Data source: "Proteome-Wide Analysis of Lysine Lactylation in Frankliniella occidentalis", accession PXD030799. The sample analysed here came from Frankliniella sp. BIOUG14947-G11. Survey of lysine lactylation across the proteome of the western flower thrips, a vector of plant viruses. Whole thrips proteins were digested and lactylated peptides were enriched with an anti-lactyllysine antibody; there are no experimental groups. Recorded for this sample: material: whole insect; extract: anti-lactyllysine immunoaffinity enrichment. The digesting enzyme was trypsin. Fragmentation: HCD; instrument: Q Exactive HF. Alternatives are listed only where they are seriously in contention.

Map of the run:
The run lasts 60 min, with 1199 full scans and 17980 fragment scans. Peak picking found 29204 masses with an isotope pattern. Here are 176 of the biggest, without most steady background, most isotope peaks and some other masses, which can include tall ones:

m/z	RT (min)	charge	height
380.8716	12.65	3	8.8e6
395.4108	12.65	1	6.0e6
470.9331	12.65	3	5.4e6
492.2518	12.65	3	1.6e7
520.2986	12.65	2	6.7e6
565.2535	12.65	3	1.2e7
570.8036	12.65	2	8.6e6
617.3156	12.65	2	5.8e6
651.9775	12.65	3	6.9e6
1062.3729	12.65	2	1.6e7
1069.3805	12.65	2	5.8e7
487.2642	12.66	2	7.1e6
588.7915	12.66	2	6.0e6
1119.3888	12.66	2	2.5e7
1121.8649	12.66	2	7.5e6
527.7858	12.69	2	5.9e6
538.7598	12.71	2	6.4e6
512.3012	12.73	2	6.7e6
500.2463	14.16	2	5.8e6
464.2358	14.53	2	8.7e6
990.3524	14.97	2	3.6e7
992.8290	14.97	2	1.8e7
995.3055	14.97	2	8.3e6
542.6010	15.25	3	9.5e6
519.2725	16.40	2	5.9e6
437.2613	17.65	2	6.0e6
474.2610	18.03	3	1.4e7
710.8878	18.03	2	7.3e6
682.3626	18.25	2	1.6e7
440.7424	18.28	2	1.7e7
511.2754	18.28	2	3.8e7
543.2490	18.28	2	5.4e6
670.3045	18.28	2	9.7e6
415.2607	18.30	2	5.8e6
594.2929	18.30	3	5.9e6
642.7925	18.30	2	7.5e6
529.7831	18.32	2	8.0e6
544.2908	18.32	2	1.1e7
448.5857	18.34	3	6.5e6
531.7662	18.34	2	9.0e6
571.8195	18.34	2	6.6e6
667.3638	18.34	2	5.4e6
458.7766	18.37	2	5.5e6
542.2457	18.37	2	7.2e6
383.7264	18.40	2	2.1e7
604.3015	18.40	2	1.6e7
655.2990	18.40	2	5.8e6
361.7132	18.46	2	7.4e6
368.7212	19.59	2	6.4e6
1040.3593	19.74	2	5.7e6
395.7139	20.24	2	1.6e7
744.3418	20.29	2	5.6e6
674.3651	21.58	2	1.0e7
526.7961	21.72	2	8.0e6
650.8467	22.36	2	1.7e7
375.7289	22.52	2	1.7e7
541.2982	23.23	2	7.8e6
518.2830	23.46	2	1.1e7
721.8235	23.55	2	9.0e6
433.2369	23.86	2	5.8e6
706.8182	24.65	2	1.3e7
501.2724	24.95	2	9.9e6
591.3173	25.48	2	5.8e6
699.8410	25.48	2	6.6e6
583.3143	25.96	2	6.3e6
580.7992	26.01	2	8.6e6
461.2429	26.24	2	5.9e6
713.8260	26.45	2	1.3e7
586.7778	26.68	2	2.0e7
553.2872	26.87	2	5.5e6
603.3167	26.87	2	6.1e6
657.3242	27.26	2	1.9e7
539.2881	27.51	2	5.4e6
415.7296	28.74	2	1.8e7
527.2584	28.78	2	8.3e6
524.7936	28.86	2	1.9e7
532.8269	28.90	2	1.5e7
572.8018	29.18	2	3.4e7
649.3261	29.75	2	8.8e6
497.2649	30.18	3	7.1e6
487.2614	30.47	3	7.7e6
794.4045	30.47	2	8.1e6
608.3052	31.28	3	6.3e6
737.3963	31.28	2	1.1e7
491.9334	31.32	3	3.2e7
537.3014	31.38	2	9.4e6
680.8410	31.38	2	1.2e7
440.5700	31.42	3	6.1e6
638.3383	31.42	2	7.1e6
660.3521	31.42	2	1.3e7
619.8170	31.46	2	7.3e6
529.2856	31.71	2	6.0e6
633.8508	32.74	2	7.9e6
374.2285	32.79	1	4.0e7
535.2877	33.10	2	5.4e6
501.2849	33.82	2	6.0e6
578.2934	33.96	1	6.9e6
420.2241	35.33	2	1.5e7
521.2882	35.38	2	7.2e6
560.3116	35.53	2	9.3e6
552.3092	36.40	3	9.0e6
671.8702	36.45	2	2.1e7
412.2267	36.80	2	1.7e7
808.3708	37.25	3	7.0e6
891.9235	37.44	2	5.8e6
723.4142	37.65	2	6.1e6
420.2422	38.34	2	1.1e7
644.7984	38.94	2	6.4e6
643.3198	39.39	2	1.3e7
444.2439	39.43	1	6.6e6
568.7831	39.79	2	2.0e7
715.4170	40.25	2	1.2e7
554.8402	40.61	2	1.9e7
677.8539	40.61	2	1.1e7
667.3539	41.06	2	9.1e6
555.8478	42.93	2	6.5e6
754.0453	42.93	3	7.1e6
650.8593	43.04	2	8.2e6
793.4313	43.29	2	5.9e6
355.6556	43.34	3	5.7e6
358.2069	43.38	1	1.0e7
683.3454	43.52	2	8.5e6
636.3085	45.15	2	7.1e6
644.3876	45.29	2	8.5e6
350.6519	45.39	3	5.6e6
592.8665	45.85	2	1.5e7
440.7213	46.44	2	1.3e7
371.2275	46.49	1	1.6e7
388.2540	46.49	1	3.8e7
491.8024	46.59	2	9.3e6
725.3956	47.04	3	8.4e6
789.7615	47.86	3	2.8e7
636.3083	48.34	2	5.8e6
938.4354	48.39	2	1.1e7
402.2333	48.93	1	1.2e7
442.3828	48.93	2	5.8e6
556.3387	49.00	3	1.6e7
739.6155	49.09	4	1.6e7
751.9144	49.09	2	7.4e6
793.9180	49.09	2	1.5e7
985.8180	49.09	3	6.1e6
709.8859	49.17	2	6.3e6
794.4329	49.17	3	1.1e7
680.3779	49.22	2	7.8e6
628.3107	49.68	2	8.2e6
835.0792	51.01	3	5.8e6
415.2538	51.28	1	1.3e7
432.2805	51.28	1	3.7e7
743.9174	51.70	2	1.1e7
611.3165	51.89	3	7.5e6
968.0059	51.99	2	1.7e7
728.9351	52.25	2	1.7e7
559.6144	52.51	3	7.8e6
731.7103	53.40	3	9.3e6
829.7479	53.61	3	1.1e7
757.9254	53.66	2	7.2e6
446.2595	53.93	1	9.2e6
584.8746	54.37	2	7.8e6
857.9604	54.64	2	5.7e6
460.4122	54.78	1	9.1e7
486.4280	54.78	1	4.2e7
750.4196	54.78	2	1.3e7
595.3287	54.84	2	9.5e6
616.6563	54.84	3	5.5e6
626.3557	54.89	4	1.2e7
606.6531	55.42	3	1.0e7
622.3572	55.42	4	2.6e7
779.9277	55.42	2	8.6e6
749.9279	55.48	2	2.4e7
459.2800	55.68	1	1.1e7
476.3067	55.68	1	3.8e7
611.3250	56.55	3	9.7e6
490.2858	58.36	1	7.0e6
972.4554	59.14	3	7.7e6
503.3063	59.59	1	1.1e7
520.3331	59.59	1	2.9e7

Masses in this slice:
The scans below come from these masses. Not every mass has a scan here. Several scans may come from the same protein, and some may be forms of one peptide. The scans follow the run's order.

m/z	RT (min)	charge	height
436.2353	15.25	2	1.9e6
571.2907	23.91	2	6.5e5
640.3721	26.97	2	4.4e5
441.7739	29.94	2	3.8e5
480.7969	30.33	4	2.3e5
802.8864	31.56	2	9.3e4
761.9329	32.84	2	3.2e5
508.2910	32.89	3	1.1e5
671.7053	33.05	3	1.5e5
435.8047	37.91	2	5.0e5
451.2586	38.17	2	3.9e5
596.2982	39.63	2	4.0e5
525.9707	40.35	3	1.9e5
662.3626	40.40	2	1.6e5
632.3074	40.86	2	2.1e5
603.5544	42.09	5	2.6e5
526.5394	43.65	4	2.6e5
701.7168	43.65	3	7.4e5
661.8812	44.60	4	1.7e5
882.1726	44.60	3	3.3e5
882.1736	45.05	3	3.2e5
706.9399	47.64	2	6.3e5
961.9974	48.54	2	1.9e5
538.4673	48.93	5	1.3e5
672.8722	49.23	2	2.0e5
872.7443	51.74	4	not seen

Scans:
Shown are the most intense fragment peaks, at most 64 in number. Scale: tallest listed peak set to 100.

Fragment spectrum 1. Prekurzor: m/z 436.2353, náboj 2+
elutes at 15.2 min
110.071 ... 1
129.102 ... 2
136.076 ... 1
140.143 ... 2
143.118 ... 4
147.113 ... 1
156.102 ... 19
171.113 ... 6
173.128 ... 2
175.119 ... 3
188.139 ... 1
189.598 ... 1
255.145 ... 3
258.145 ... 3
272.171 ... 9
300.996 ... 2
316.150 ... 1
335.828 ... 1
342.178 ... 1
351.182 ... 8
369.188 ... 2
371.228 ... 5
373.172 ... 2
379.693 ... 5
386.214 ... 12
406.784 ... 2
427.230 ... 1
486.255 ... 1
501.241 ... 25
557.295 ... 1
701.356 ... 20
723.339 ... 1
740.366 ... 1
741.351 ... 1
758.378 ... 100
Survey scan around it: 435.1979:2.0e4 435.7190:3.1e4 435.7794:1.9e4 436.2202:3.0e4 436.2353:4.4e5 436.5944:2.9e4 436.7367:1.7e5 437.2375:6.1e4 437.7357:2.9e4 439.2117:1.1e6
Peak labels: 143.12 (a2), 171.11 (b2), 175.12 (y1), 255.15 (y2-NH3), 258.15 (int. GK[Lactyl]), 272.17 (y2), 316.15 (int. K[Lactyl]D), 342.18 (y5-H2O++), 351.18 (y5++), 369.19 (y3-NH3), 371.23 (b3), 373.17 (int. GK[Lactyl]D), 379.69 (y6++), 386.21 (y3), 427.23 (p-H2O++), 486.26 (b4), 501.24 (y4), 701.36 (y5), 740.37 (y6-H2O), 741.35 (y6-NH3), 758.38 (y6)
Rank 1: IGK[Lactyl]DNPR
Confidence in the match: high, 90%
Source protein: transketolase (LOC113216888, A0A6J1TID0, Frankliniella occidentalis)

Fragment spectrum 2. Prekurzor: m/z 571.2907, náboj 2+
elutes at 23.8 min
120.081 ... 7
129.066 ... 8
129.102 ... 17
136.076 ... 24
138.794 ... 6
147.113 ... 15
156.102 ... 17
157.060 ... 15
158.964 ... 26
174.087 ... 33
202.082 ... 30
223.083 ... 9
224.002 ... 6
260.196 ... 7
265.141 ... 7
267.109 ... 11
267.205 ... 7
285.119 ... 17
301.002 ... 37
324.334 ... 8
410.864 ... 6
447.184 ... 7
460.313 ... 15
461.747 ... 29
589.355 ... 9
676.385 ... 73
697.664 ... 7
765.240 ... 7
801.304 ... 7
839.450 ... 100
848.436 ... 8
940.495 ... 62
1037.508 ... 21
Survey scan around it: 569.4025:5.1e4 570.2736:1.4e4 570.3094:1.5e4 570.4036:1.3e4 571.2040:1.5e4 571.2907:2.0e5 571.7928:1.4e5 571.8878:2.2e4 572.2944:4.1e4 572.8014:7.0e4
Peak labels: 129.10 (y1-H2O), 136.08 (imm(Y)), 147.11 (y1), 174.09 (a2), 202.08 (b2), 260.20 (y2), 285.12 (b3-H2O), 460.31 (y3), 461.75 (y7-H2O++), 589.36 (y4), 676.39 (y5), 839.45 (y6), 940.50 (y7)
Rank 1: NSTYSEK[Lactyl]LK
Confidence in the match: high, 90%
Source protein: transketolase (LOC113216888, A0A6J1TID0, Frankliniella occidentalis)

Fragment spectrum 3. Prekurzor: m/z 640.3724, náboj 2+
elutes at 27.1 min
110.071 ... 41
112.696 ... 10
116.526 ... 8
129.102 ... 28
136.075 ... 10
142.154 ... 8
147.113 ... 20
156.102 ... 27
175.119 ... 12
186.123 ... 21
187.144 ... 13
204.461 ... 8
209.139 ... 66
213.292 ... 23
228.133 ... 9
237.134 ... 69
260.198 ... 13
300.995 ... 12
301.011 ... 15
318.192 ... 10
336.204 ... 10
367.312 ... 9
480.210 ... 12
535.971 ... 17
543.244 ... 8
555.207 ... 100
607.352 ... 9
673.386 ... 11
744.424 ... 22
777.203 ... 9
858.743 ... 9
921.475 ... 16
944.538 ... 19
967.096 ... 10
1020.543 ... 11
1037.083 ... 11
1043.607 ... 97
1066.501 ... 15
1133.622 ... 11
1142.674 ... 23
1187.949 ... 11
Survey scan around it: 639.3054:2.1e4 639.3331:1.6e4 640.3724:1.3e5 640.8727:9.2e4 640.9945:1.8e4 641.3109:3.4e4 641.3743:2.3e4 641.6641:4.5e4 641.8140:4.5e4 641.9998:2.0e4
Peak labels: 110.07 (imm(H)), 129.10 (y1-H2O), 147.11 (y1), 209.14 (a2), 237.13 (b2), 260.20 (y2), 318.19 (b3-H2O), 336.20 (b3), 607.35 (b5), 673.39 (y6), 744.42 (y7), 921.48 (b8), 944.54 (y8), 1020.54 (b9), 1043.61 (y9), 1133.62 (b10), 1142.67 (y10)
Rank 1: HVVK[Lactyl]AAQDVLK
Confidence in the match: high, 90%
Source protein: transketolase (LOC113216888, A0A6J1TID0, Frankliniella occidentalis)

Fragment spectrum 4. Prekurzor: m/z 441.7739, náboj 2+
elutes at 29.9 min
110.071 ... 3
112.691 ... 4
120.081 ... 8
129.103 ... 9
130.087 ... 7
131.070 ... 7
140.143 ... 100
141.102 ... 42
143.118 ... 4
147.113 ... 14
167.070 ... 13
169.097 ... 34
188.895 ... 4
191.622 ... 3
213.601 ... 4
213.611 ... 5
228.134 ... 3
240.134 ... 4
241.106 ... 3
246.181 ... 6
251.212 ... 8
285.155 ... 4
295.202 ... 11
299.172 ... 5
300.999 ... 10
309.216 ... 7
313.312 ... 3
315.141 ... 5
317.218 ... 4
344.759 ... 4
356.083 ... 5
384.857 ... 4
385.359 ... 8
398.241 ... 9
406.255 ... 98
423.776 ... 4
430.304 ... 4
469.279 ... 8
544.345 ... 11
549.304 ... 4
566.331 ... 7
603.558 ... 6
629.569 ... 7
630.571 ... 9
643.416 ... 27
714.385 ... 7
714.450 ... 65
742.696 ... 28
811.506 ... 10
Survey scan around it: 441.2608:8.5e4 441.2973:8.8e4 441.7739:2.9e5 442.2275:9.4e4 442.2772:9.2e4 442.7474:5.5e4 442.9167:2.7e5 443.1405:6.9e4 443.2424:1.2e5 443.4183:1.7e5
Peak labels: 129.10 (y1-H2O), 130.09 (y1-NH3), 141.10 (a2), 147.11 (y1), 169.10 (b2), 228.13 (int. NL), 240.13 (b3), 246.18 (y2), 285.16 (int. AVN), 299.17 (int. NLA), 317.22 (y3), 398.24 (int. AVNL), 406.26 (y8++), 430.30 (y4), 544.35 (y5), 549.30 (b6-NH3), 566.33 (b6), 643.42 (y6), 714.45 (y7), 811.51 (y8)
Rank 1: APAVNLAVK
Confidence in the match: very high, 99%
Source protein: transketolase (LOC113216888, A0A6J1TID0, Frankliniella occidentalis)

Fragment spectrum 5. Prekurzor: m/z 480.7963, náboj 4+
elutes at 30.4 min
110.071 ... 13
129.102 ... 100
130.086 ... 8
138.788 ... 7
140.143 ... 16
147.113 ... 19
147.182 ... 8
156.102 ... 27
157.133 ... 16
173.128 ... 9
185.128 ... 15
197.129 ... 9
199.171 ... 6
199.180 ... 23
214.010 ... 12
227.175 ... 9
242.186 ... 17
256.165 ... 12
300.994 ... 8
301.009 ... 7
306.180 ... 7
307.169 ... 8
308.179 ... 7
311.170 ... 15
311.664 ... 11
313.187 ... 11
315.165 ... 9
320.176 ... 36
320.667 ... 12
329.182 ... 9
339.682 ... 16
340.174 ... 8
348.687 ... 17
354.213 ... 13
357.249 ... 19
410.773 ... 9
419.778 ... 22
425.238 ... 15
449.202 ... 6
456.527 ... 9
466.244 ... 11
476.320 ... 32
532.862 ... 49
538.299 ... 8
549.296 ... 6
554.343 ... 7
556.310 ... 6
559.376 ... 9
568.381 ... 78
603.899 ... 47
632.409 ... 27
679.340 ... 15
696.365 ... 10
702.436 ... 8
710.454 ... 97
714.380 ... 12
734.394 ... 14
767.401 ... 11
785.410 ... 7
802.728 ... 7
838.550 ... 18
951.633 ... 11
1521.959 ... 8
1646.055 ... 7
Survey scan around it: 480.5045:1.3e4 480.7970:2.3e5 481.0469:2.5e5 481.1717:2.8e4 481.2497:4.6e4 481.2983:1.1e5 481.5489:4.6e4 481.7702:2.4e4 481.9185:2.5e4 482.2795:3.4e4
Peak labels: 129.10 (y1-H2O), 130.09 (y1-NH3), 147.11 (y1), 157.13 (int. AL-CO), 185.13 (int. AL), 199.18 (int. LL-CO), 227.18 (int. LL), 242.19 (y2-H2O), 256.17 (int. AAL), 313.19 (int. GAAL), 315.17 (int. K[Lactyl]N), 320.18 (b5-H2O++), 320.67 (b5-NH3++), 329.18 (b5++), 348.69 (b6-H2O++), 354.21 (int. KPQ), 357.25 (y3), 419.78 (y7++), 425.24 (b3-NH3), 476.32 (y8++), 532.86 (y9++), 538.30 (b4-H2O), 556.31 (b4), 568.38 (y10++), 603.90 (y11++), 632.41 (y12++), 696.37 (b6-H2O), 710.45 (y6), 714.38 (b6), 767.40 (b7-H2O), 785.41 (b7), 838.55 (y7), 951.63 (y8)
Rank 1: QIK[Lactyl]NTGAALLKPQKPLK
Confidence in the match: moderate, 80%
Source protein: transketolase (LOC113216888, A0A6J1TID0, Frankliniella occidentalis), if the peptide is right

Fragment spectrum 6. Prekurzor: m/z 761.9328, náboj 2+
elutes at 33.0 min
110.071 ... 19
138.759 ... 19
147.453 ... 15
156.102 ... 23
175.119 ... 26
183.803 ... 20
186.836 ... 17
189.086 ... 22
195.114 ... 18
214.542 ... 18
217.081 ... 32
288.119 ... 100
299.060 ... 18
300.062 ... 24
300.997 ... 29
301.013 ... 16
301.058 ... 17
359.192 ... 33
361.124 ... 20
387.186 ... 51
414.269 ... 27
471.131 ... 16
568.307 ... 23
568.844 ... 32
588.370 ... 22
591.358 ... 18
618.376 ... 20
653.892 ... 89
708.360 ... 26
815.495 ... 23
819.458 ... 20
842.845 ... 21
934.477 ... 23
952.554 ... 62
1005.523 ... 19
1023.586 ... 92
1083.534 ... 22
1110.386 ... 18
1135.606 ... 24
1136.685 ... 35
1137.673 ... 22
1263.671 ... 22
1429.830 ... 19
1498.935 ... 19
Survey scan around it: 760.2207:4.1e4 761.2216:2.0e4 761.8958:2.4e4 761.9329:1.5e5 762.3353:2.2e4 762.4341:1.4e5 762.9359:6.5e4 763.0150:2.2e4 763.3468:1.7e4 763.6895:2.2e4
Peak labels: 110.07 (imm(H)), 189.09 (a2), 217.08 (b2), 288.12 (b3), 359.19 (a4), 387.19 (b4), 568.31 (b10++), 568.84 (y9++), 588.37 (y4), 618.38 (y10++), 653.89 (y11++), 708.36 (b7), 815.50 (y6), 952.55 (y7), 1023.59 (y8), 1135.61 (b10), 1136.69 (y9), 1263.67 (b11)
Rank 1: TDAVIAHVQK[Lactyl]QIK
Confidence in the match: high, 90%
Source protein: transketolase (LOC113216888, A0A6J1TID0, Frankliniella occidentalis)

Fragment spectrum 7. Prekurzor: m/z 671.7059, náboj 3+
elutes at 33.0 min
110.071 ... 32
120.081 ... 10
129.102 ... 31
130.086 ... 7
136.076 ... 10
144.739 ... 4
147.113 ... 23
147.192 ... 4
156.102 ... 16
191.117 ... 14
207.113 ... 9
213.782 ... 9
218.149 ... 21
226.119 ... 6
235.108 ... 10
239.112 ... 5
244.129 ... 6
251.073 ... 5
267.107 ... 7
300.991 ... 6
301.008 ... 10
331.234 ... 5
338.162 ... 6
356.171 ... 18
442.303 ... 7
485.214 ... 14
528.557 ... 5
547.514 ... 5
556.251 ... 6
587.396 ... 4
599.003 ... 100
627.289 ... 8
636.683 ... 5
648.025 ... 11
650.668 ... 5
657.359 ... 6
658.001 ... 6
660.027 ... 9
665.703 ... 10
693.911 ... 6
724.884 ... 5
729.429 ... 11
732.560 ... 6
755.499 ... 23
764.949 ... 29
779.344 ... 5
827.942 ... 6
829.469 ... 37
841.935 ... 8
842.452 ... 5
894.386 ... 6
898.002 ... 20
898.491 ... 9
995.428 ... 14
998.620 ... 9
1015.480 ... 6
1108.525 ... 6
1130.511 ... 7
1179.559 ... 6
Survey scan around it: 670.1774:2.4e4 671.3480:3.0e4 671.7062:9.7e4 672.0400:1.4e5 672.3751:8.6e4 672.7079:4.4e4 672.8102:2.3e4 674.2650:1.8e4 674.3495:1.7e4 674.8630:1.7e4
Peak labels: 110.07 (imm(H)), 120.08 (imm(F)), 129.10 (y1-H2O), 130.09 (y1-NH3), 147.11 (y1), 191.12 (a2), 218.15 (y2), 239.11 (int. HE-CO), 244.13 (int. DK), 267.11 (int. HE), 331.23 (y3), 338.16 (b3-H2O), 356.17 (b3), 442.30 (y8++), 485.21 (b4), 556.25 (b5), 599.00 (y16+++), 627.29 (b6), 648.03 (y17+++), 665.70 (p-H2O+++), 693.91 (y12++), 729.43 (y13++), 755.50 (y7), 764.95 (y14++), 829.47 (y15++), 841.94 (b15++), 898.00 (y16++), 898.49 (b16++), 998.62 (y9), 1015.48 (b9), 1130.51 (b10)
Rank 1: AFHEAASTK[Lactyl]DKPTILLAK
Confidence in the match: high, 85%
Source protein: transketolase (LOC113216888, A0A6J1TID0, Frankliniella occidentalis)

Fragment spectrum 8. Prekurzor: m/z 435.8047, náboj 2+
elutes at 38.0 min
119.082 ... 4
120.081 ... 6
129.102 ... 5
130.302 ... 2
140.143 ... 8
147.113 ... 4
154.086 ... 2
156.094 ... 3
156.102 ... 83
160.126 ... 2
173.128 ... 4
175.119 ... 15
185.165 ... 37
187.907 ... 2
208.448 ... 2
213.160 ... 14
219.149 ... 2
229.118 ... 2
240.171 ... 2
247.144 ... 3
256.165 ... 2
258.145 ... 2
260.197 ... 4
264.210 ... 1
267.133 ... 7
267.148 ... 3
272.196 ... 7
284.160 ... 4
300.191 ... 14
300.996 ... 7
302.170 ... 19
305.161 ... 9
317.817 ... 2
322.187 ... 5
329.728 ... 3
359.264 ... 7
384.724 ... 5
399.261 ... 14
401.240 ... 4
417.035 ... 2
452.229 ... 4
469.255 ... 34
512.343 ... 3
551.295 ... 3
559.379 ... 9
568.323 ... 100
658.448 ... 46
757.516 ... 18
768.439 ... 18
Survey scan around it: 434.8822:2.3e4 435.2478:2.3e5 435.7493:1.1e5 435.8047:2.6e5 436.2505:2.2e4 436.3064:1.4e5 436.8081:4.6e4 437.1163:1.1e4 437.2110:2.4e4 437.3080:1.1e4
Peak labels: 129.10 (y1-H2O), 147.11 (y1), 185.17 (a2), 213.16 (b2), 260.20 (y2), 329.73 (y5++), 359.26 (y3), 399.26 (int. VVK[Lactyl]), 512.34 (b4), 559.38 (y4), 658.45 (y5), 757.52 (y6)
Rank 1: IVVK[Lactyl]VLK
Confidence in the match: high, 90%
Source protein: Large ribosomal subunit protein eL34 (LOC113211179, A0A6J1SWL9, Frankliniella occidentalis)

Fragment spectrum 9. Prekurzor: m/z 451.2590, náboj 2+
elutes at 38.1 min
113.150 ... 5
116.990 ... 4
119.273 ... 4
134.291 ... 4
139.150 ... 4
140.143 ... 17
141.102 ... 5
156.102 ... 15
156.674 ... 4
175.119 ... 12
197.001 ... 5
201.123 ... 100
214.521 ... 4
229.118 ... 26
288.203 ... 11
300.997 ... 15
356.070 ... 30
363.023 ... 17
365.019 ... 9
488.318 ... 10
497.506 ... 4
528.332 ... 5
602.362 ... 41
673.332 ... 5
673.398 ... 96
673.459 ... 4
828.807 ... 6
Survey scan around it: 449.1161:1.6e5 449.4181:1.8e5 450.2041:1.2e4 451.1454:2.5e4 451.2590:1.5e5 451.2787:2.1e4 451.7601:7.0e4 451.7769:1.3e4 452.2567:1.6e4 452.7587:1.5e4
Peak labels: 175.12 (y1), 201.12 (a2), 229.12 (b2), 288.20 (y2), 488.32 (y3), 602.36 (y4), 673.40 (y5)
Rank 1: DLANK[Lactyl]LR
Confidence in the match: moderate, 75%
Source protein: transketolase (LOC113216888, A0A6J1TID0, Frankliniella occidentalis), if the peptide is right

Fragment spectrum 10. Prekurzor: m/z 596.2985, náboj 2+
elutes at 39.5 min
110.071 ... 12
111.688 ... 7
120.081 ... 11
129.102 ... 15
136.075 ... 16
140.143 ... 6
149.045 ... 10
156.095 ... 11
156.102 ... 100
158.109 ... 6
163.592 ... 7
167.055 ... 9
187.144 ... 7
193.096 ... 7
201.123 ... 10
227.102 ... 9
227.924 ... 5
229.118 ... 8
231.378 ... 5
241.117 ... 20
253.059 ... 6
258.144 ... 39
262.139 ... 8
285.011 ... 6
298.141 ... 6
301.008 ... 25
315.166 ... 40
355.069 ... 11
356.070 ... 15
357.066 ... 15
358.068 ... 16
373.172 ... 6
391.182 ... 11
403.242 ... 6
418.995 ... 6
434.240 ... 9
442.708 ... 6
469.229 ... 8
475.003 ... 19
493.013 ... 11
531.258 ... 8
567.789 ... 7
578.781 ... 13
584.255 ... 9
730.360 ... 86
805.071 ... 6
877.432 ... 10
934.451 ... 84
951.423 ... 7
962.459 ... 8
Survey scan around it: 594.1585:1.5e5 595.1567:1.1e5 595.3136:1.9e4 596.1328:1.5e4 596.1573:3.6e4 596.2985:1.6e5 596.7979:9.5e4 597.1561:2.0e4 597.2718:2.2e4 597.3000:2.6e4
Peak labels: 120.08 (imm(F)), 129.10 (y1-H2O), 227.10 (int. PE), 241.12 (b2-NH3), 258.14 (b2), 262.14 (y2), 298.14 (b3-NH3), 315.17 (b3), 373.17 (y3-H2O), 391.18 (y3), 469.23 (int. PEIE), 567.79 (y9++), 584.26 (int. PEIED), 730.36 (y6), 877.43 (y7), 934.45 (y8)
Rank 1: GK[Lactyl]GFPEIEDK
Confidence in the match: high, 90%
Source protein: transketolase (LOC113216888, A0A6J1TID0, Frankliniella occidentalis)

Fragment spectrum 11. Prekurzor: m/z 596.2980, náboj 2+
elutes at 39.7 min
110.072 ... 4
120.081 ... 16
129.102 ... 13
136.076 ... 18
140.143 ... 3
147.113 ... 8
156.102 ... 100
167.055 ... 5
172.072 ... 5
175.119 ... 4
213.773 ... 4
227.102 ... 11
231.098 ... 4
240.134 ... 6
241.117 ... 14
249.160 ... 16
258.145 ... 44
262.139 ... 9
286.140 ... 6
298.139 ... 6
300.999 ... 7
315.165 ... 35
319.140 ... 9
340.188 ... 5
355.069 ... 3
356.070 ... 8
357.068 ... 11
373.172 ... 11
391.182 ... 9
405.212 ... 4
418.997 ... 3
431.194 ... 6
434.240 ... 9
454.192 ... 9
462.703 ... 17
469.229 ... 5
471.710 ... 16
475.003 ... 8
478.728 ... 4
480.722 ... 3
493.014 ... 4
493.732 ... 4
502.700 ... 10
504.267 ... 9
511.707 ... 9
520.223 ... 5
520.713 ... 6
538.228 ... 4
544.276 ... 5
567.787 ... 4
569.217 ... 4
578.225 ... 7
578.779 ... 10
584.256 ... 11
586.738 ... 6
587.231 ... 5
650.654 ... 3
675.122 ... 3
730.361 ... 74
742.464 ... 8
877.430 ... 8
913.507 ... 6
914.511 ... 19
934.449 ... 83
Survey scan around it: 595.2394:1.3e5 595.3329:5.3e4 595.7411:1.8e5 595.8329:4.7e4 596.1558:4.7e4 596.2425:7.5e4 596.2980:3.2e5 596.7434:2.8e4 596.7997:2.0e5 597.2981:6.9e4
The same precursor as scan 10 and at about the same time. Recurring here: that scan's b2, b3, y2, y3, y6, y7, y8 and y9++.
Peak labels: 120.08 (imm(F)), 129.10 (y1-H2O), 147.11 (y1), 227.10 (int. PE), 240.13 (b2-H2O), 241.12 (b2-NH3), 258.15 (b2), 262.14 (y2), 298.14 (b3-NH3), 315.17 (b3), 340.19 (int. PEI), 373.17 (y3-H2O), 391.18 (y3), 405.21 (int. K[Lactyl]GF), 431.19 (int. GFPE), 469.23 (int. PEIE), 504.27 (y4), 567.79 (y9++), 584.26 (int. PEIED), 730.36 (y6), 877.43 (y7), 934.45 (y8)
Rank 1: GK[Lactyl]GFPEIEDK
Confidence in the match: high, 90%
Source protein: transketolase (LOC113216888, A0A6J1TID0, Frankliniella occidentalis)

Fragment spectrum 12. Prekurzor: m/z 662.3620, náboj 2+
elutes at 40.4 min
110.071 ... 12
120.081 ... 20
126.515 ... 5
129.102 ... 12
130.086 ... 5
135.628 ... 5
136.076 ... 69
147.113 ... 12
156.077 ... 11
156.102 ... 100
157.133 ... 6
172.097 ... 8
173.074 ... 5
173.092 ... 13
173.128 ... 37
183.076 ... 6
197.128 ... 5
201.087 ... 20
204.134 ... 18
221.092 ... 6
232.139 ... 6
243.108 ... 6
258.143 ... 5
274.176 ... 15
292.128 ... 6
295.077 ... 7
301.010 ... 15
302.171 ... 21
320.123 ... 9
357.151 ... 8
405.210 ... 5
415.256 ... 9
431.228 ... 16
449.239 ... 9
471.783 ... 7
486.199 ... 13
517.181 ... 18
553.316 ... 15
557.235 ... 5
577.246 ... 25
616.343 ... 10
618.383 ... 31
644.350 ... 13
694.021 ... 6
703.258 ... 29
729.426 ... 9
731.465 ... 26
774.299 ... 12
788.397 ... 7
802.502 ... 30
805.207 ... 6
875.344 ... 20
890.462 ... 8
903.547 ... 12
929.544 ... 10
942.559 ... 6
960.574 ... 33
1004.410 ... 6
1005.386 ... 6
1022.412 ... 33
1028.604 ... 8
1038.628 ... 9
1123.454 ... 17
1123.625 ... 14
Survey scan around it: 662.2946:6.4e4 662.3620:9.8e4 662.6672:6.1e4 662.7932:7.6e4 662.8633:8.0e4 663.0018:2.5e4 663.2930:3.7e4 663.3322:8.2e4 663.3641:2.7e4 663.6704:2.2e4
Peak labels: 129.10 (y1-H2O), 130.09 (y1-NH3), 136.08 (imm(Y)), 147.11 (y1), 173.09 (a2), 183.08 (b2-H2O), 201.09 (b2), 204.13 (y2), 292.13 (int. AYG), 415.26 (int. ITK[Lactyl]), 471.78 (y9-H2O++), 553.32 (y10-H2O++), 618.38 (y5), 731.47 (y6), 802.50 (y7), 903.55 (y8), 942.56 (y9-H2O), 960.57 (y9), 1123.63 (y10)
Rank 1: EAYGTAITK[Lactyl]IGK
Confidence in the match: high, 90%
Source protein: transketolase (LOC113216888, A0A6J1TID0, Frankliniella occidentalis)

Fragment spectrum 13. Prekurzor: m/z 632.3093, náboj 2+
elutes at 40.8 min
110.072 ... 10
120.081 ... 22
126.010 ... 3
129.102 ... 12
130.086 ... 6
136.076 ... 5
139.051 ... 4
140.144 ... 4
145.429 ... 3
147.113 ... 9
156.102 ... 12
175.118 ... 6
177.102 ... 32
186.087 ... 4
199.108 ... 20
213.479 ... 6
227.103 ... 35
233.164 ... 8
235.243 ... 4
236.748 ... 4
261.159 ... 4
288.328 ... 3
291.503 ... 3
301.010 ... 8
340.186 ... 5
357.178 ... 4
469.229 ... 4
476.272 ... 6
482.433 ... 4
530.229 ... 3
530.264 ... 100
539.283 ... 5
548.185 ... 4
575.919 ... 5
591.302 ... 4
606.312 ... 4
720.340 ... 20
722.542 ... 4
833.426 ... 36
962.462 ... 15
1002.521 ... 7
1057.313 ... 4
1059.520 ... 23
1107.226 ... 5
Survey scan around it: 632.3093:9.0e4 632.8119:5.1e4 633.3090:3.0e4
Peak labels: 120.08 (imm(F)), 129.10 (y1-H2O), 130.09 (y1-NH3), 147.11 (y1), 177.10 (a2), 199.11 (int. PE-CO), 227.10 (int. PE), 340.19 (int. PEI), 469.23 (int. PEIE), 476.27 (y3), 530.26 (y8++), 591.30 (y4), 720.34 (y5), 833.43 (y6), 962.46 (y7), 1059.52 (y8)
Rank 1: GFPEIEDK[Lactyl]EK
Confidence in the match: high, 90%
Source protein: transketolase (LOC113216888, A0A6J1TID0, Frankliniella occidentalis)

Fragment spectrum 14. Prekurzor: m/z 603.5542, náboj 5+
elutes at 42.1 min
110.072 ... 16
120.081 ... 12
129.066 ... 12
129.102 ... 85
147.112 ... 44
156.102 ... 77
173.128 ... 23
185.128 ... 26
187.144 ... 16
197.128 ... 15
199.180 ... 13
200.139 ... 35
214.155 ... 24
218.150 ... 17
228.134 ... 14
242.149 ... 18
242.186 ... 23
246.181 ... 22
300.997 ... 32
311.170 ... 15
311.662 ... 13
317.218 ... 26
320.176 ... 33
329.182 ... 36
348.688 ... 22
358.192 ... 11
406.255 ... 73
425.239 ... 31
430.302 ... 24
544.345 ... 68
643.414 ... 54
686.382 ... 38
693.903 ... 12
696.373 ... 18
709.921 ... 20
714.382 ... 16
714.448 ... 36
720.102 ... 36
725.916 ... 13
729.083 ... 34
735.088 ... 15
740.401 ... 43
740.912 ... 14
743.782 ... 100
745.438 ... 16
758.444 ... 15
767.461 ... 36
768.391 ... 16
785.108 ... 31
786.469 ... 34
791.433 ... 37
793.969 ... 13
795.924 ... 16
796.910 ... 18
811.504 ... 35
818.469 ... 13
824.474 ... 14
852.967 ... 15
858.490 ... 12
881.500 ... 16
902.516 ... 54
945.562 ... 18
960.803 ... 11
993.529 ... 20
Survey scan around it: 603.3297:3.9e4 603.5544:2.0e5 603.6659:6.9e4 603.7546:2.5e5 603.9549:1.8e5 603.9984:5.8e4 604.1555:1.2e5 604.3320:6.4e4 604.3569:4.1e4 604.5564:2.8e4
Compared with scan 4, the neutral mass is about 2131.20 Da heavier. The peaks in common include scan 4's y2, y3, y4, y5, y6, y7, y8 and y8++.
Peak labels: 129.07 (int. GA), 129.10 (y1-H2O), 147.11 (y1), 185.13 (int. AL), 200.14 (int. NL-CO), 214.16 (a2), 228.13 (int. NL), 242.15 (b2), 242.19 (int. LK), 246.18 (y2), 317.22 (y3), 320.18 (b5-H2O++), 329.18 (b5++), 348.69 (b6-H2O++), 406.26 (y8++), 425.24 (b3-NH3), 430.30 (y4), 544.35 (y5), 643.41 (y6), 686.38 (a6), 696.37 (b6-H2O), 714.38 (b6), 714.45 (y7), 720.10 (y20+++), 725.92 (y14++), 735.09 (b20+++), 743.78 (y21+++), 767.46 (y22+++), 768.39 (b7-NH3), 786.47 (y23+++), 811.50 (y8), 902.52 (y17++)
Rank 1: QIK[Lactyl]NTGAALLKPQKPLKDDAPAVNLAVK
Confidence in the match: high, 90%
Source protein: transketolase (LOC113216888, A0A6J1TID0, Frankliniella occidentalis)

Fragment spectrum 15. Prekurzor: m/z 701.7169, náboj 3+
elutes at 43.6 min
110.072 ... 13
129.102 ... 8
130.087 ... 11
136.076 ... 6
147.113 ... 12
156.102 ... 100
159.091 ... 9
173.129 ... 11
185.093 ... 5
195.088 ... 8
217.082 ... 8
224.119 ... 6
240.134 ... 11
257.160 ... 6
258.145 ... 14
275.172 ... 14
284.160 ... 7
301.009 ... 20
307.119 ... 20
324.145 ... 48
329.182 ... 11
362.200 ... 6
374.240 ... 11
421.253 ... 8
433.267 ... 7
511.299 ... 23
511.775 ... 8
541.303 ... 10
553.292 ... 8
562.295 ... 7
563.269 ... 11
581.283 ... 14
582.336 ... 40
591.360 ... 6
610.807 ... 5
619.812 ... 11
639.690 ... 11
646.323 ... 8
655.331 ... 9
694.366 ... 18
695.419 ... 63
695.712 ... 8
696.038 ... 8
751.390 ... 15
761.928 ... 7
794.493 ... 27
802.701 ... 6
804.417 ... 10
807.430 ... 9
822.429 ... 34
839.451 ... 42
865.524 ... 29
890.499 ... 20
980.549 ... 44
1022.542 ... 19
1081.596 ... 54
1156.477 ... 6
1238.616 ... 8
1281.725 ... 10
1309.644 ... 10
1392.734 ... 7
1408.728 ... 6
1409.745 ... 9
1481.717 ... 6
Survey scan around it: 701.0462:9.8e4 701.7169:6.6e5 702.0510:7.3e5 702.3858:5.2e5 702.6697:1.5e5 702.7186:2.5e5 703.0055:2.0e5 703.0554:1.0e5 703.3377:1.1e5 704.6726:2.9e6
Peak labels: 110.07 (imm(H)), 129.10 (y1-H2O), 130.09 (y1-NH3), 147.11 (y1), 159.09 (imm(W)), 195.09 (int. HG), 217.08 (int. TD), 257.16 (y2-H2O), 258.15 (y2-NH3), 275.17 (y2), 324.15 (b2), 329.18 (int. GAK[Lactyl]), 374.24 (y3), 421.25 (int. VIAH), 433.27 (y8++), 511.30 (y4), 511.78 (b9++), 541.30 (y10++), 553.29 (b10-H2O++), 562.30 (b10++), 563.27 (b5-H2O), 581.28 (b5), 582.34 (y5), 610.81 (b11-H2O++), 619.81 (b11++), 639.69 (y18+++), 646.32 (b12-H2O++), 655.33 (b12++), 694.37 (b6), 695.42 (y6), 695.71 (p-H2O+++), 696.04 (p-NH3+++), 751.39 (b7), 761.93 (y14++), 794.49 (y7), 804.42 (b8-H2O), 822.43 (b8), 865.52 (y8), 890.50 (y17++), 980.55 (y9), 1022.54 (b9), 1081.60 (y10), 1238.62 (b11), 1281.73 (y11), 1309.64 (b12), 1392.73 (y13-NH3), 1408.73 (b13)
Rank 1: WHGTVLGAK[Lactyl]TDAVIAHVQK
Confidence in the match: high, 90%
Source protein: transketolase (LOC113216888, A0A6J1TID0, Frankliniella occidentalis)

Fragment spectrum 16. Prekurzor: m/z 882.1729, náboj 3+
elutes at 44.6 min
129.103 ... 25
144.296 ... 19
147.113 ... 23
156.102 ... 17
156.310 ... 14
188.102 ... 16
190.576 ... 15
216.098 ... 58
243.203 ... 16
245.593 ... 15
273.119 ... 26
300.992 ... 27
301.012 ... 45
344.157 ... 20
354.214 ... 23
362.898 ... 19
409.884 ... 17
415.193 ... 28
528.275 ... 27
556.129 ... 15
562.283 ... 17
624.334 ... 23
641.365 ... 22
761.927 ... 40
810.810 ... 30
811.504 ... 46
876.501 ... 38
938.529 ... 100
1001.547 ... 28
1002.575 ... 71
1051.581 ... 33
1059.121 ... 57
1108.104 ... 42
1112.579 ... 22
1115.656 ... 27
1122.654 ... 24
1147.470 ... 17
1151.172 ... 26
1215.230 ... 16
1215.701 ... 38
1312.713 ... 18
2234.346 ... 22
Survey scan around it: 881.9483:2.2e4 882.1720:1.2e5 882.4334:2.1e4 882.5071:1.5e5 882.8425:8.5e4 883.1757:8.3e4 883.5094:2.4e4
Peak labels: 129.10 (y1-H2O), 147.11 (y1), 188.10 (a2), 216.10 (b2), 273.12 (b3), 344.16 (b4), 354.21 (int. KPQ), 415.19 (b5), 528.28 (b6), 624.33 (b7-NH3), 641.37 (b7), 761.93 (y14++), 811.50 (y8), 876.50 (p-NH3+++), 938.53 (y17++), 1001.55 (b19++), 1002.58 (y18++), 1059.12 (y19++), 1108.10 (b21++), 1112.58 (y11), 1115.66 (y20++), 1122.65 (b11), 1151.17 (y21++), 1215.23 (y23++), 1312.71 (y12)
Rank 1: NTGAALLKPQKPLK[Lactyl]DDAPAVNLAVK
Confidence in the match: high, 90%
Source protein: transketolase (LOC113216888, A0A6J1TID0, Frankliniella occidentalis)

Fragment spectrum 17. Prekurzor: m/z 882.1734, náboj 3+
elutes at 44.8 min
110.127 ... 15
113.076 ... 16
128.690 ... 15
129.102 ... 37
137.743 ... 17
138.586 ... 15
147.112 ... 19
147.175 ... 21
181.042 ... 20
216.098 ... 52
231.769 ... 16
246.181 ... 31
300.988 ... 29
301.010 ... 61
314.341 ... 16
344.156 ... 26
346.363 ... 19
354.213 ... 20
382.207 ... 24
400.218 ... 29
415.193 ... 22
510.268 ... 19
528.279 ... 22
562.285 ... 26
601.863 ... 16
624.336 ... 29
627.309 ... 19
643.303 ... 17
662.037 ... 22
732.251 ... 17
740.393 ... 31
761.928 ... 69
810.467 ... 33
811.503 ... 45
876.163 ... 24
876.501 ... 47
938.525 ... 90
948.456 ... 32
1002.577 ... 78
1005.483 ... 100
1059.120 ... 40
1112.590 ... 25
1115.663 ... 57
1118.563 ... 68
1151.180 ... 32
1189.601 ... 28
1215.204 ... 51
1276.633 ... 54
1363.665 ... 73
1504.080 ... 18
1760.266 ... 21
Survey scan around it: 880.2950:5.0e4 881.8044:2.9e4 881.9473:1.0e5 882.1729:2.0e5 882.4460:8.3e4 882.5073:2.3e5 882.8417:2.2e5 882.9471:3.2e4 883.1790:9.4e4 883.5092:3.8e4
Peak labels: 129.10 (y1-H2O), 147.11 (y1), 216.10 (b2), 246.18 (y2), 344.16 (b4), 354.21 (int. KPQ), 382.21 (int. PAVN), 415.19 (b5), 510.27 (b6-H2O), 528.28 (b6), 624.34 (b7-NH3), 761.93 (y14++), 811.50 (y8), 876.16 (p-H2O+++), 876.50 (p-NH3+++), 938.53 (y17++), 1002.58 (y18++), 1059.12 (y19++), 1112.59 (y11), 1115.66 (y20++), 1151.18 (y21++), 1215.20 (y23++)
Rank 1: NTGAALLKPQKPLK[Lactyl]DDAPAVNLAVK
Confidence in the match: very low, 35%
Source protein: transketolase (LOC113216888, A0A6J1TID0, Frankliniella occidentalis), if the peptide is right

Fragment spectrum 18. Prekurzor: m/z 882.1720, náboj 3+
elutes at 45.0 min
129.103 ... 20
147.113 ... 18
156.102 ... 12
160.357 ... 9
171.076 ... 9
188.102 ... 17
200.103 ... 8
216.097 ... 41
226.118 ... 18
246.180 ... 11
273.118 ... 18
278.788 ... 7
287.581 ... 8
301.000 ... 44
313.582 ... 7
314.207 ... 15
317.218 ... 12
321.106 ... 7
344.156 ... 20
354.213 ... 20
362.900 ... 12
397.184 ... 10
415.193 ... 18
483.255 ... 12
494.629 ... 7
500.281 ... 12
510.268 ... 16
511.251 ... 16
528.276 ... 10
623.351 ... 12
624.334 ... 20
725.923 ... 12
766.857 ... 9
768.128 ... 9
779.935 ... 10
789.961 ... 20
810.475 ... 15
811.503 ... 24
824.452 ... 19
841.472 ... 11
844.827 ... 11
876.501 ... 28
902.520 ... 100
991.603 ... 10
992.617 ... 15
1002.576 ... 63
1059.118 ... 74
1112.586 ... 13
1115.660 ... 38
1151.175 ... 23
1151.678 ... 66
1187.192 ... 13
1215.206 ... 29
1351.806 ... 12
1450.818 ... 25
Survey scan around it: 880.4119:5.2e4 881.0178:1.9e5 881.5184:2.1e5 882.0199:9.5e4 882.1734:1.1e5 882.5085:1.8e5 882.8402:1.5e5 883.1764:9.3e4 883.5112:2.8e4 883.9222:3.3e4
The same precursor as scan 16 and at about the same time. A modification may sit on another residue here, which would move the fragments between the two sites. Recurring here: that scan's y1, y8, y11, y18++, y19++, y20++, y21++ and y23++.
Peak labels: 129.10 (y1-H2O), 147.11 (y1), 188.10 (a2), 200.10 (int. GAA), 216.10 (b2), 226.12 (int. PQ), 246.18 (y2), 273.12 (b3), 314.21 (int. LK[Lactyl]), 317.22 (y3), 344.16 (b4), 354.21 (int. PQK), 397.18 (b5-H2O), 415.19 (b5), 500.28 (a6), 510.27 (b6-H2O), 511.25 (b6-NH3), 528.28 (b6), 623.35 (b7-H2O), 624.33 (b7-NH3), 789.96 (y15++), 810.48 (y23+++), 811.50 (y8), 824.45 (b8-NH3), 841.47 (b8), 876.50 (p-NH3+++), 902.52 (y17++), 1002.58 (y18++), 1059.12 (y19++), 1112.59 (y11), 1115.66 (y20++), 1151.18 (y21++), 1215.21 (y23++), 1450.82 (y14)
Rank 1: NTGAALLK[Lactyl]PQKPLKDDAPAVNLAVK
Confidence in the match: high, 90%
Source protein: transketolase (LOC113216888, A0A6J1TID0, Frankliniella occidentalis)

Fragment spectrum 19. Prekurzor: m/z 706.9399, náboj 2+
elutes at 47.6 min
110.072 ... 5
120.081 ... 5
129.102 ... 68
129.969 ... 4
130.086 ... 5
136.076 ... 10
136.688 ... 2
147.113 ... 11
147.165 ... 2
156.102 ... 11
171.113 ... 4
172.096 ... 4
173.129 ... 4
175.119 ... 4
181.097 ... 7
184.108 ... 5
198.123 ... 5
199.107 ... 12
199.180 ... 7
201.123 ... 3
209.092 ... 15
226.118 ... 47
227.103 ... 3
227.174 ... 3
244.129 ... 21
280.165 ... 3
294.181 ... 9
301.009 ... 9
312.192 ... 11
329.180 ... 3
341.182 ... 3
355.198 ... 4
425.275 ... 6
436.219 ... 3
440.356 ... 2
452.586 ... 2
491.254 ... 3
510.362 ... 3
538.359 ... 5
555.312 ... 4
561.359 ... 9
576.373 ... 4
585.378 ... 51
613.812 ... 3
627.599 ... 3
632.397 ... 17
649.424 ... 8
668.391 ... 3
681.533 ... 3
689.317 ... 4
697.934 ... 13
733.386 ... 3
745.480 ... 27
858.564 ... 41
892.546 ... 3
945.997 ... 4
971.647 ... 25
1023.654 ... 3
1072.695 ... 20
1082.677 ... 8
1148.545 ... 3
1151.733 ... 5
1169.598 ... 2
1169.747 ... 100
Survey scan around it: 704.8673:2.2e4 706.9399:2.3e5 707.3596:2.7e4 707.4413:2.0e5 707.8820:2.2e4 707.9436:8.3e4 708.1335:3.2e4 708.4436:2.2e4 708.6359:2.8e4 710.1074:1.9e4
Peak labels: 129.10 (y1-H2O), 130.09 (y1-NH3), 147.11 (y1), 171.11 (int. PT-CO), 181.10 (int. PT-H2O), 199.11 (int. PT), 199.18 (int. IL-CO), 226.12 (b2-H2O), 227.10 (b2-NH3), 227.17 (int. IL), 244.13 (b2), 294.18 (int. PTI-H2O), 312.19 (int. PTI), 341.18 (b3), 425.28 (int. PTIL), 538.36 (int. PTILL), 555.31 (b5), 561.36 (y4), 576.37 (y10-H2O++), 585.38 (y10++), 632.40 (y5), 649.42 (y11++), 668.39 (b6), 697.93 (p-H2O++), 745.48 (y6), 858.56 (y7), 971.65 (y8), 1072.70 (y9), 1151.73 (y10-H2O), 1169.75 (y10)
Rank 1: DKPTILLAK[Lactyl]TLK
Confidence in the match: moderate, 80%
Source protein: transketolase (LOC113216888, A0A6J1TID0, Frankliniella occidentalis), if the peptide is right

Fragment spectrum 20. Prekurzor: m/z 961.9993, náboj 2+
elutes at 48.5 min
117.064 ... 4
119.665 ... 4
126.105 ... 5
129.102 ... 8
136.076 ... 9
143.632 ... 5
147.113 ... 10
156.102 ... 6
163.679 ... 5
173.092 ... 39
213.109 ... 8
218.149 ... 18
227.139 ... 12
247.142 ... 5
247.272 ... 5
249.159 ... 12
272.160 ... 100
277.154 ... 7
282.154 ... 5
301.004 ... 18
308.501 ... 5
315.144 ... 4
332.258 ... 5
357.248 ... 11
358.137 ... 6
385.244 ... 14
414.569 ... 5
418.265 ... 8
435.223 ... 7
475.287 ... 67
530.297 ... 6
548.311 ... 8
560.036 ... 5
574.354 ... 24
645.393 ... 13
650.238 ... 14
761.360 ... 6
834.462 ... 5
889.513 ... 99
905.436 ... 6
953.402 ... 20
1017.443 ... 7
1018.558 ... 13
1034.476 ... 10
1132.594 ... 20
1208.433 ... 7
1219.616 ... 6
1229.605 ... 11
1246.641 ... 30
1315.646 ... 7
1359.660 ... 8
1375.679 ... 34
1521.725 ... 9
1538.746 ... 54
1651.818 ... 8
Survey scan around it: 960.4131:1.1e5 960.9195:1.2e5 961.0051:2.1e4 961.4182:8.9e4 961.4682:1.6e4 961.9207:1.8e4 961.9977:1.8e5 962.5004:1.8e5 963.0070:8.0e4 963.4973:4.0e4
Peak labels: 129.10 (y1-H2O), 136.08 (imm(Y)), 147.11 (y1), 173.09 (b2), 218.15 (y2), 249.16 (int. IY-CO), 272.16 (b3), 277.15 (int. IY), 357.25 (a4), 358.14 (int. ENN), 385.24 (b4), 418.27 (y3), 475.29 (y4), 530.30 (b5-H2O), 548.31 (b5), 574.35 (y5), 645.39 (y6), 761.36 (y13-NH3++), 889.51 (y8), 905.44 (b8), 1017.44 (b9-NH3), 1018.56 (y9), 1034.48 (b9), 1132.59 (y10), 1229.61 (y11-NH3), 1246.64 (y11), 1375.68 (y12), 1521.73 (y13-NH3), 1538.75 (y13), 1651.82 (y14)
Rank 1: TAVIYENNEPFAVGK[Lactyl]AK
Confidence in the match: high, 90%
Source protein: transketolase (LOC113216888, A0A6J1TID0, Frankliniella occidentalis)

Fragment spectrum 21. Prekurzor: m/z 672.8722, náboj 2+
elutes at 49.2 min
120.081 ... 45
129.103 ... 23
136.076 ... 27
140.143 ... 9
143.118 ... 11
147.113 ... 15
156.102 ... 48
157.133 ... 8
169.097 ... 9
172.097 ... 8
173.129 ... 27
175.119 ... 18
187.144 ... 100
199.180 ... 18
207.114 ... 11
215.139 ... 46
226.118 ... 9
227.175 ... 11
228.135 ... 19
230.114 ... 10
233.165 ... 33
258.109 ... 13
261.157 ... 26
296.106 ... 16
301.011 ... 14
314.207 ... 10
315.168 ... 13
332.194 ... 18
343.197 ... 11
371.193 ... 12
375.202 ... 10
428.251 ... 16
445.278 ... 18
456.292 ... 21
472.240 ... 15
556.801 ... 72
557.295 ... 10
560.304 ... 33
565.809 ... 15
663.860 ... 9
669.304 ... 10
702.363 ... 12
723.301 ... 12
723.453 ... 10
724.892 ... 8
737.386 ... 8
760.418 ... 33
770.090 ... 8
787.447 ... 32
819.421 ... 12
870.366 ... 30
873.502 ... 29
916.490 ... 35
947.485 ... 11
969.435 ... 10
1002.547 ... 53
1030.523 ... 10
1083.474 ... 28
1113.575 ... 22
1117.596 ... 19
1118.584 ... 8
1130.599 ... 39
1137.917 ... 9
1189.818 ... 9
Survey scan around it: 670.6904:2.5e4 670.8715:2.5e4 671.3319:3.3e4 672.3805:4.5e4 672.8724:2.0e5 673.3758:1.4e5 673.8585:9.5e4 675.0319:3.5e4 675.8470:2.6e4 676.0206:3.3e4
Peak labels: 129.10 (y1-H2O), 147.11 (y1), 187.14 (a2), 215.14 (b2), 230.11 (int. QE-CO), 258.11 (int. QE), 261.16 (y2), 314.21 (int. LK[Lactyl]), 315.17 (y3-NH3), 332.19 (y3), 343.20 (b3), 371.19 (int. LQE), 428.25 (y4-NH3), 445.28 (y4), 472.24 (b4), 556.80 (y9-H2O++), 557.30 (y9-NH3++), 560.30 (y5), 565.81 (y9++), 663.86 (p-H2O++), 760.42 (y6), 873.50 (y7), 1002.55 (y8), 1113.58 (y9-NH3), 1130.60 (y9)
Rank 1: TLQELK[Lactyl]DLANK
Confidence in the match: high, 90%
Source protein: transketolase (LOC113216888, A0A6J1TID0, Frankliniella occidentalis)

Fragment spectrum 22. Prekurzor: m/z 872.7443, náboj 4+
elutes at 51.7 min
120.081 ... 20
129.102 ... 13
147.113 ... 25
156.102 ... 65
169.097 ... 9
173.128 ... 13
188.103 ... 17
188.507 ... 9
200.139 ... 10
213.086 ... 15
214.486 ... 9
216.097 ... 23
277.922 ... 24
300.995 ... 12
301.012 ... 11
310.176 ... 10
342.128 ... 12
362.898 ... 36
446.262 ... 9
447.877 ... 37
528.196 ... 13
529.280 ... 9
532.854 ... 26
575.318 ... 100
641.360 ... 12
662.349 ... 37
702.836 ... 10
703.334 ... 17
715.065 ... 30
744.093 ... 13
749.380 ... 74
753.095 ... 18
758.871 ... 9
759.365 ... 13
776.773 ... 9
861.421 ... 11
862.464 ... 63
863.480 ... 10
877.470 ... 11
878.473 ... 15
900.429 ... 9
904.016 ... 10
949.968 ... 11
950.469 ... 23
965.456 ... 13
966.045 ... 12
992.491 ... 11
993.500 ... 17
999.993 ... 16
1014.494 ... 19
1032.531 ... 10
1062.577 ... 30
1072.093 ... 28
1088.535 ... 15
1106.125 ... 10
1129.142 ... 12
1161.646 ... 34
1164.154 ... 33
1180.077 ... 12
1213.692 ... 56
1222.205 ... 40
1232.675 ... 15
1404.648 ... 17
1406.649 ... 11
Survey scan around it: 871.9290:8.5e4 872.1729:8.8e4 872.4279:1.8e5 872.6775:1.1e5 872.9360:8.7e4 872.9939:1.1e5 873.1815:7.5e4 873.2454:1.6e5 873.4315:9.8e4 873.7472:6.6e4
Peak labels: 129.10 (y1-H2O), 147.11 (y1), 169.10 (int. AP), 188.10 (a2), 216.10 (b2), 310.18 (y2), 575.32 (y5), 641.36 (b7), 662.35 (y6), 715.07 (b21+++), 749.38 (y7), 862.46 (y8), 1062.58 (y9), 1072.09 (b21++), 1161.65 (y10), 1164.15 (b23++), 1213.69 (b24++), 1232.68 (y11)
Rank 1: NTGAALLKPQKPLKDDAPAVNLAVK[Lactyl]LSSPPAYK
Confidence in the match: low, 40%
Source protein: transketolase (LOC113216888, A0A6J1TID0, Frankliniella occidentalis), if the peptide is right

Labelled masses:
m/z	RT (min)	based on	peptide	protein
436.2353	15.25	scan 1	IGK[Lactyl]DNPR	transketolase (A0A6J1TID0)
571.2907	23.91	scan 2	NSTYSEK[Lactyl]LK	transketolase (A0A6J1TID0)
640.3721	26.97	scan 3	HVVK[Lactyl]AAQDVLK	transketolase (A0A6J1TID0)
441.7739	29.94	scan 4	APAVNLAVK	transketolase (A0A6J1TID0)
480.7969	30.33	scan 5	QIK[Lactyl]NTGAALLKPQKPLK (uncertain)	transketolase (A0A6J1TID0), if the peptide is right
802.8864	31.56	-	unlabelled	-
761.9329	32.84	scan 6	TDAVIAHVQK[Lactyl]QIK	transketolase (A0A6J1TID0)
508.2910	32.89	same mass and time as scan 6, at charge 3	TDAVIAHVQK[Lactyl]QIK	transketolase (A0A6J1TID0)
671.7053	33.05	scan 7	AFHEAASTK[Lactyl]DKPTILLAK	transketolase (A0A6J1TID0)
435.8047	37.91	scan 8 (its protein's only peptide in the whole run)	IVVK[Lactyl]VLK	Large ribosomal subunit protein eL34 (A0A6J1SWL9) (rests on one peptide)
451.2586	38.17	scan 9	DLANK[Lactyl]LR (uncertain)	transketolase (A0A6J1TID0), if the peptide is right
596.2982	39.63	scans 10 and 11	GK[Lactyl]GFPEIEDK	transketolase (A0A6J1TID0)
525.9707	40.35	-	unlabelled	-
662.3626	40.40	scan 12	EAYGTAITK[Lactyl]IGK	transketolase (A0A6J1TID0)
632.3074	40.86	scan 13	GFPEIEDK[Lactyl]EK	transketolase (A0A6J1TID0)
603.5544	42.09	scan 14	QIK[Lactyl]NTGAALLKPQKPLKDDAPAVNLAVK	transketolase (A0A6J1TID0)
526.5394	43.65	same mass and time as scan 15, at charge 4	WHGTVLGAK[Lactyl]TDAVIAHVQK	transketolase (A0A6J1TID0)
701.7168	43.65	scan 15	WHGTVLGAK[Lactyl]TDAVIAHVQK	transketolase (A0A6J1TID0)
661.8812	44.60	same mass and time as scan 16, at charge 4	NTGAALLKPQKPLK[Lactyl]DDAPAVNLAVK	transketolase (A0A6J1TID0)
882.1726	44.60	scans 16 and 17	NTGAALLKPQKPLK[Lactyl]DDAPAVNLAVK	transketolase (A0A6J1TID0)
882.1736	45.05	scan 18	NTGAALLK[Lactyl]PQKPLKDDAPAVNLAVK	transketolase (A0A6J1TID0)
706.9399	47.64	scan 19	DKPTILLAK[Lactyl]TLK (uncertain)	transketolase (A0A6J1TID0), if the peptide is right
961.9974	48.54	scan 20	TAVIYENNEPFAVGK[Lactyl]AK	transketolase (A0A6J1TID0)
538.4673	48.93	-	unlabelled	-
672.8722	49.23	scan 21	TLQELK[Lactyl]DLANK	transketolase (A0A6J1TID0)
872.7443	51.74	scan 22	NTGAALLKPQKPLKDDAPAVNLAVK[Lactyl]LSSPPAYK (only a guess)	transketolase (A0A6J1TID0), if the peptide is right

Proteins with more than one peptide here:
- Scans 1, 2, 3, 4, 6, 7, 10, 11, 12, 13, 14, 15, 16, 18, 20 and 21: 14 peptides of transketolase (LOC113216888, A0A6J1TID0, Frankliniella occidentalis). These scans cover residues 11-21, 227-244, 248-306, 323-338, 348-356, 481-497 and 615-625 of its 626 residues. Scans 5, 9, 17, 19 and 22 may belong here too.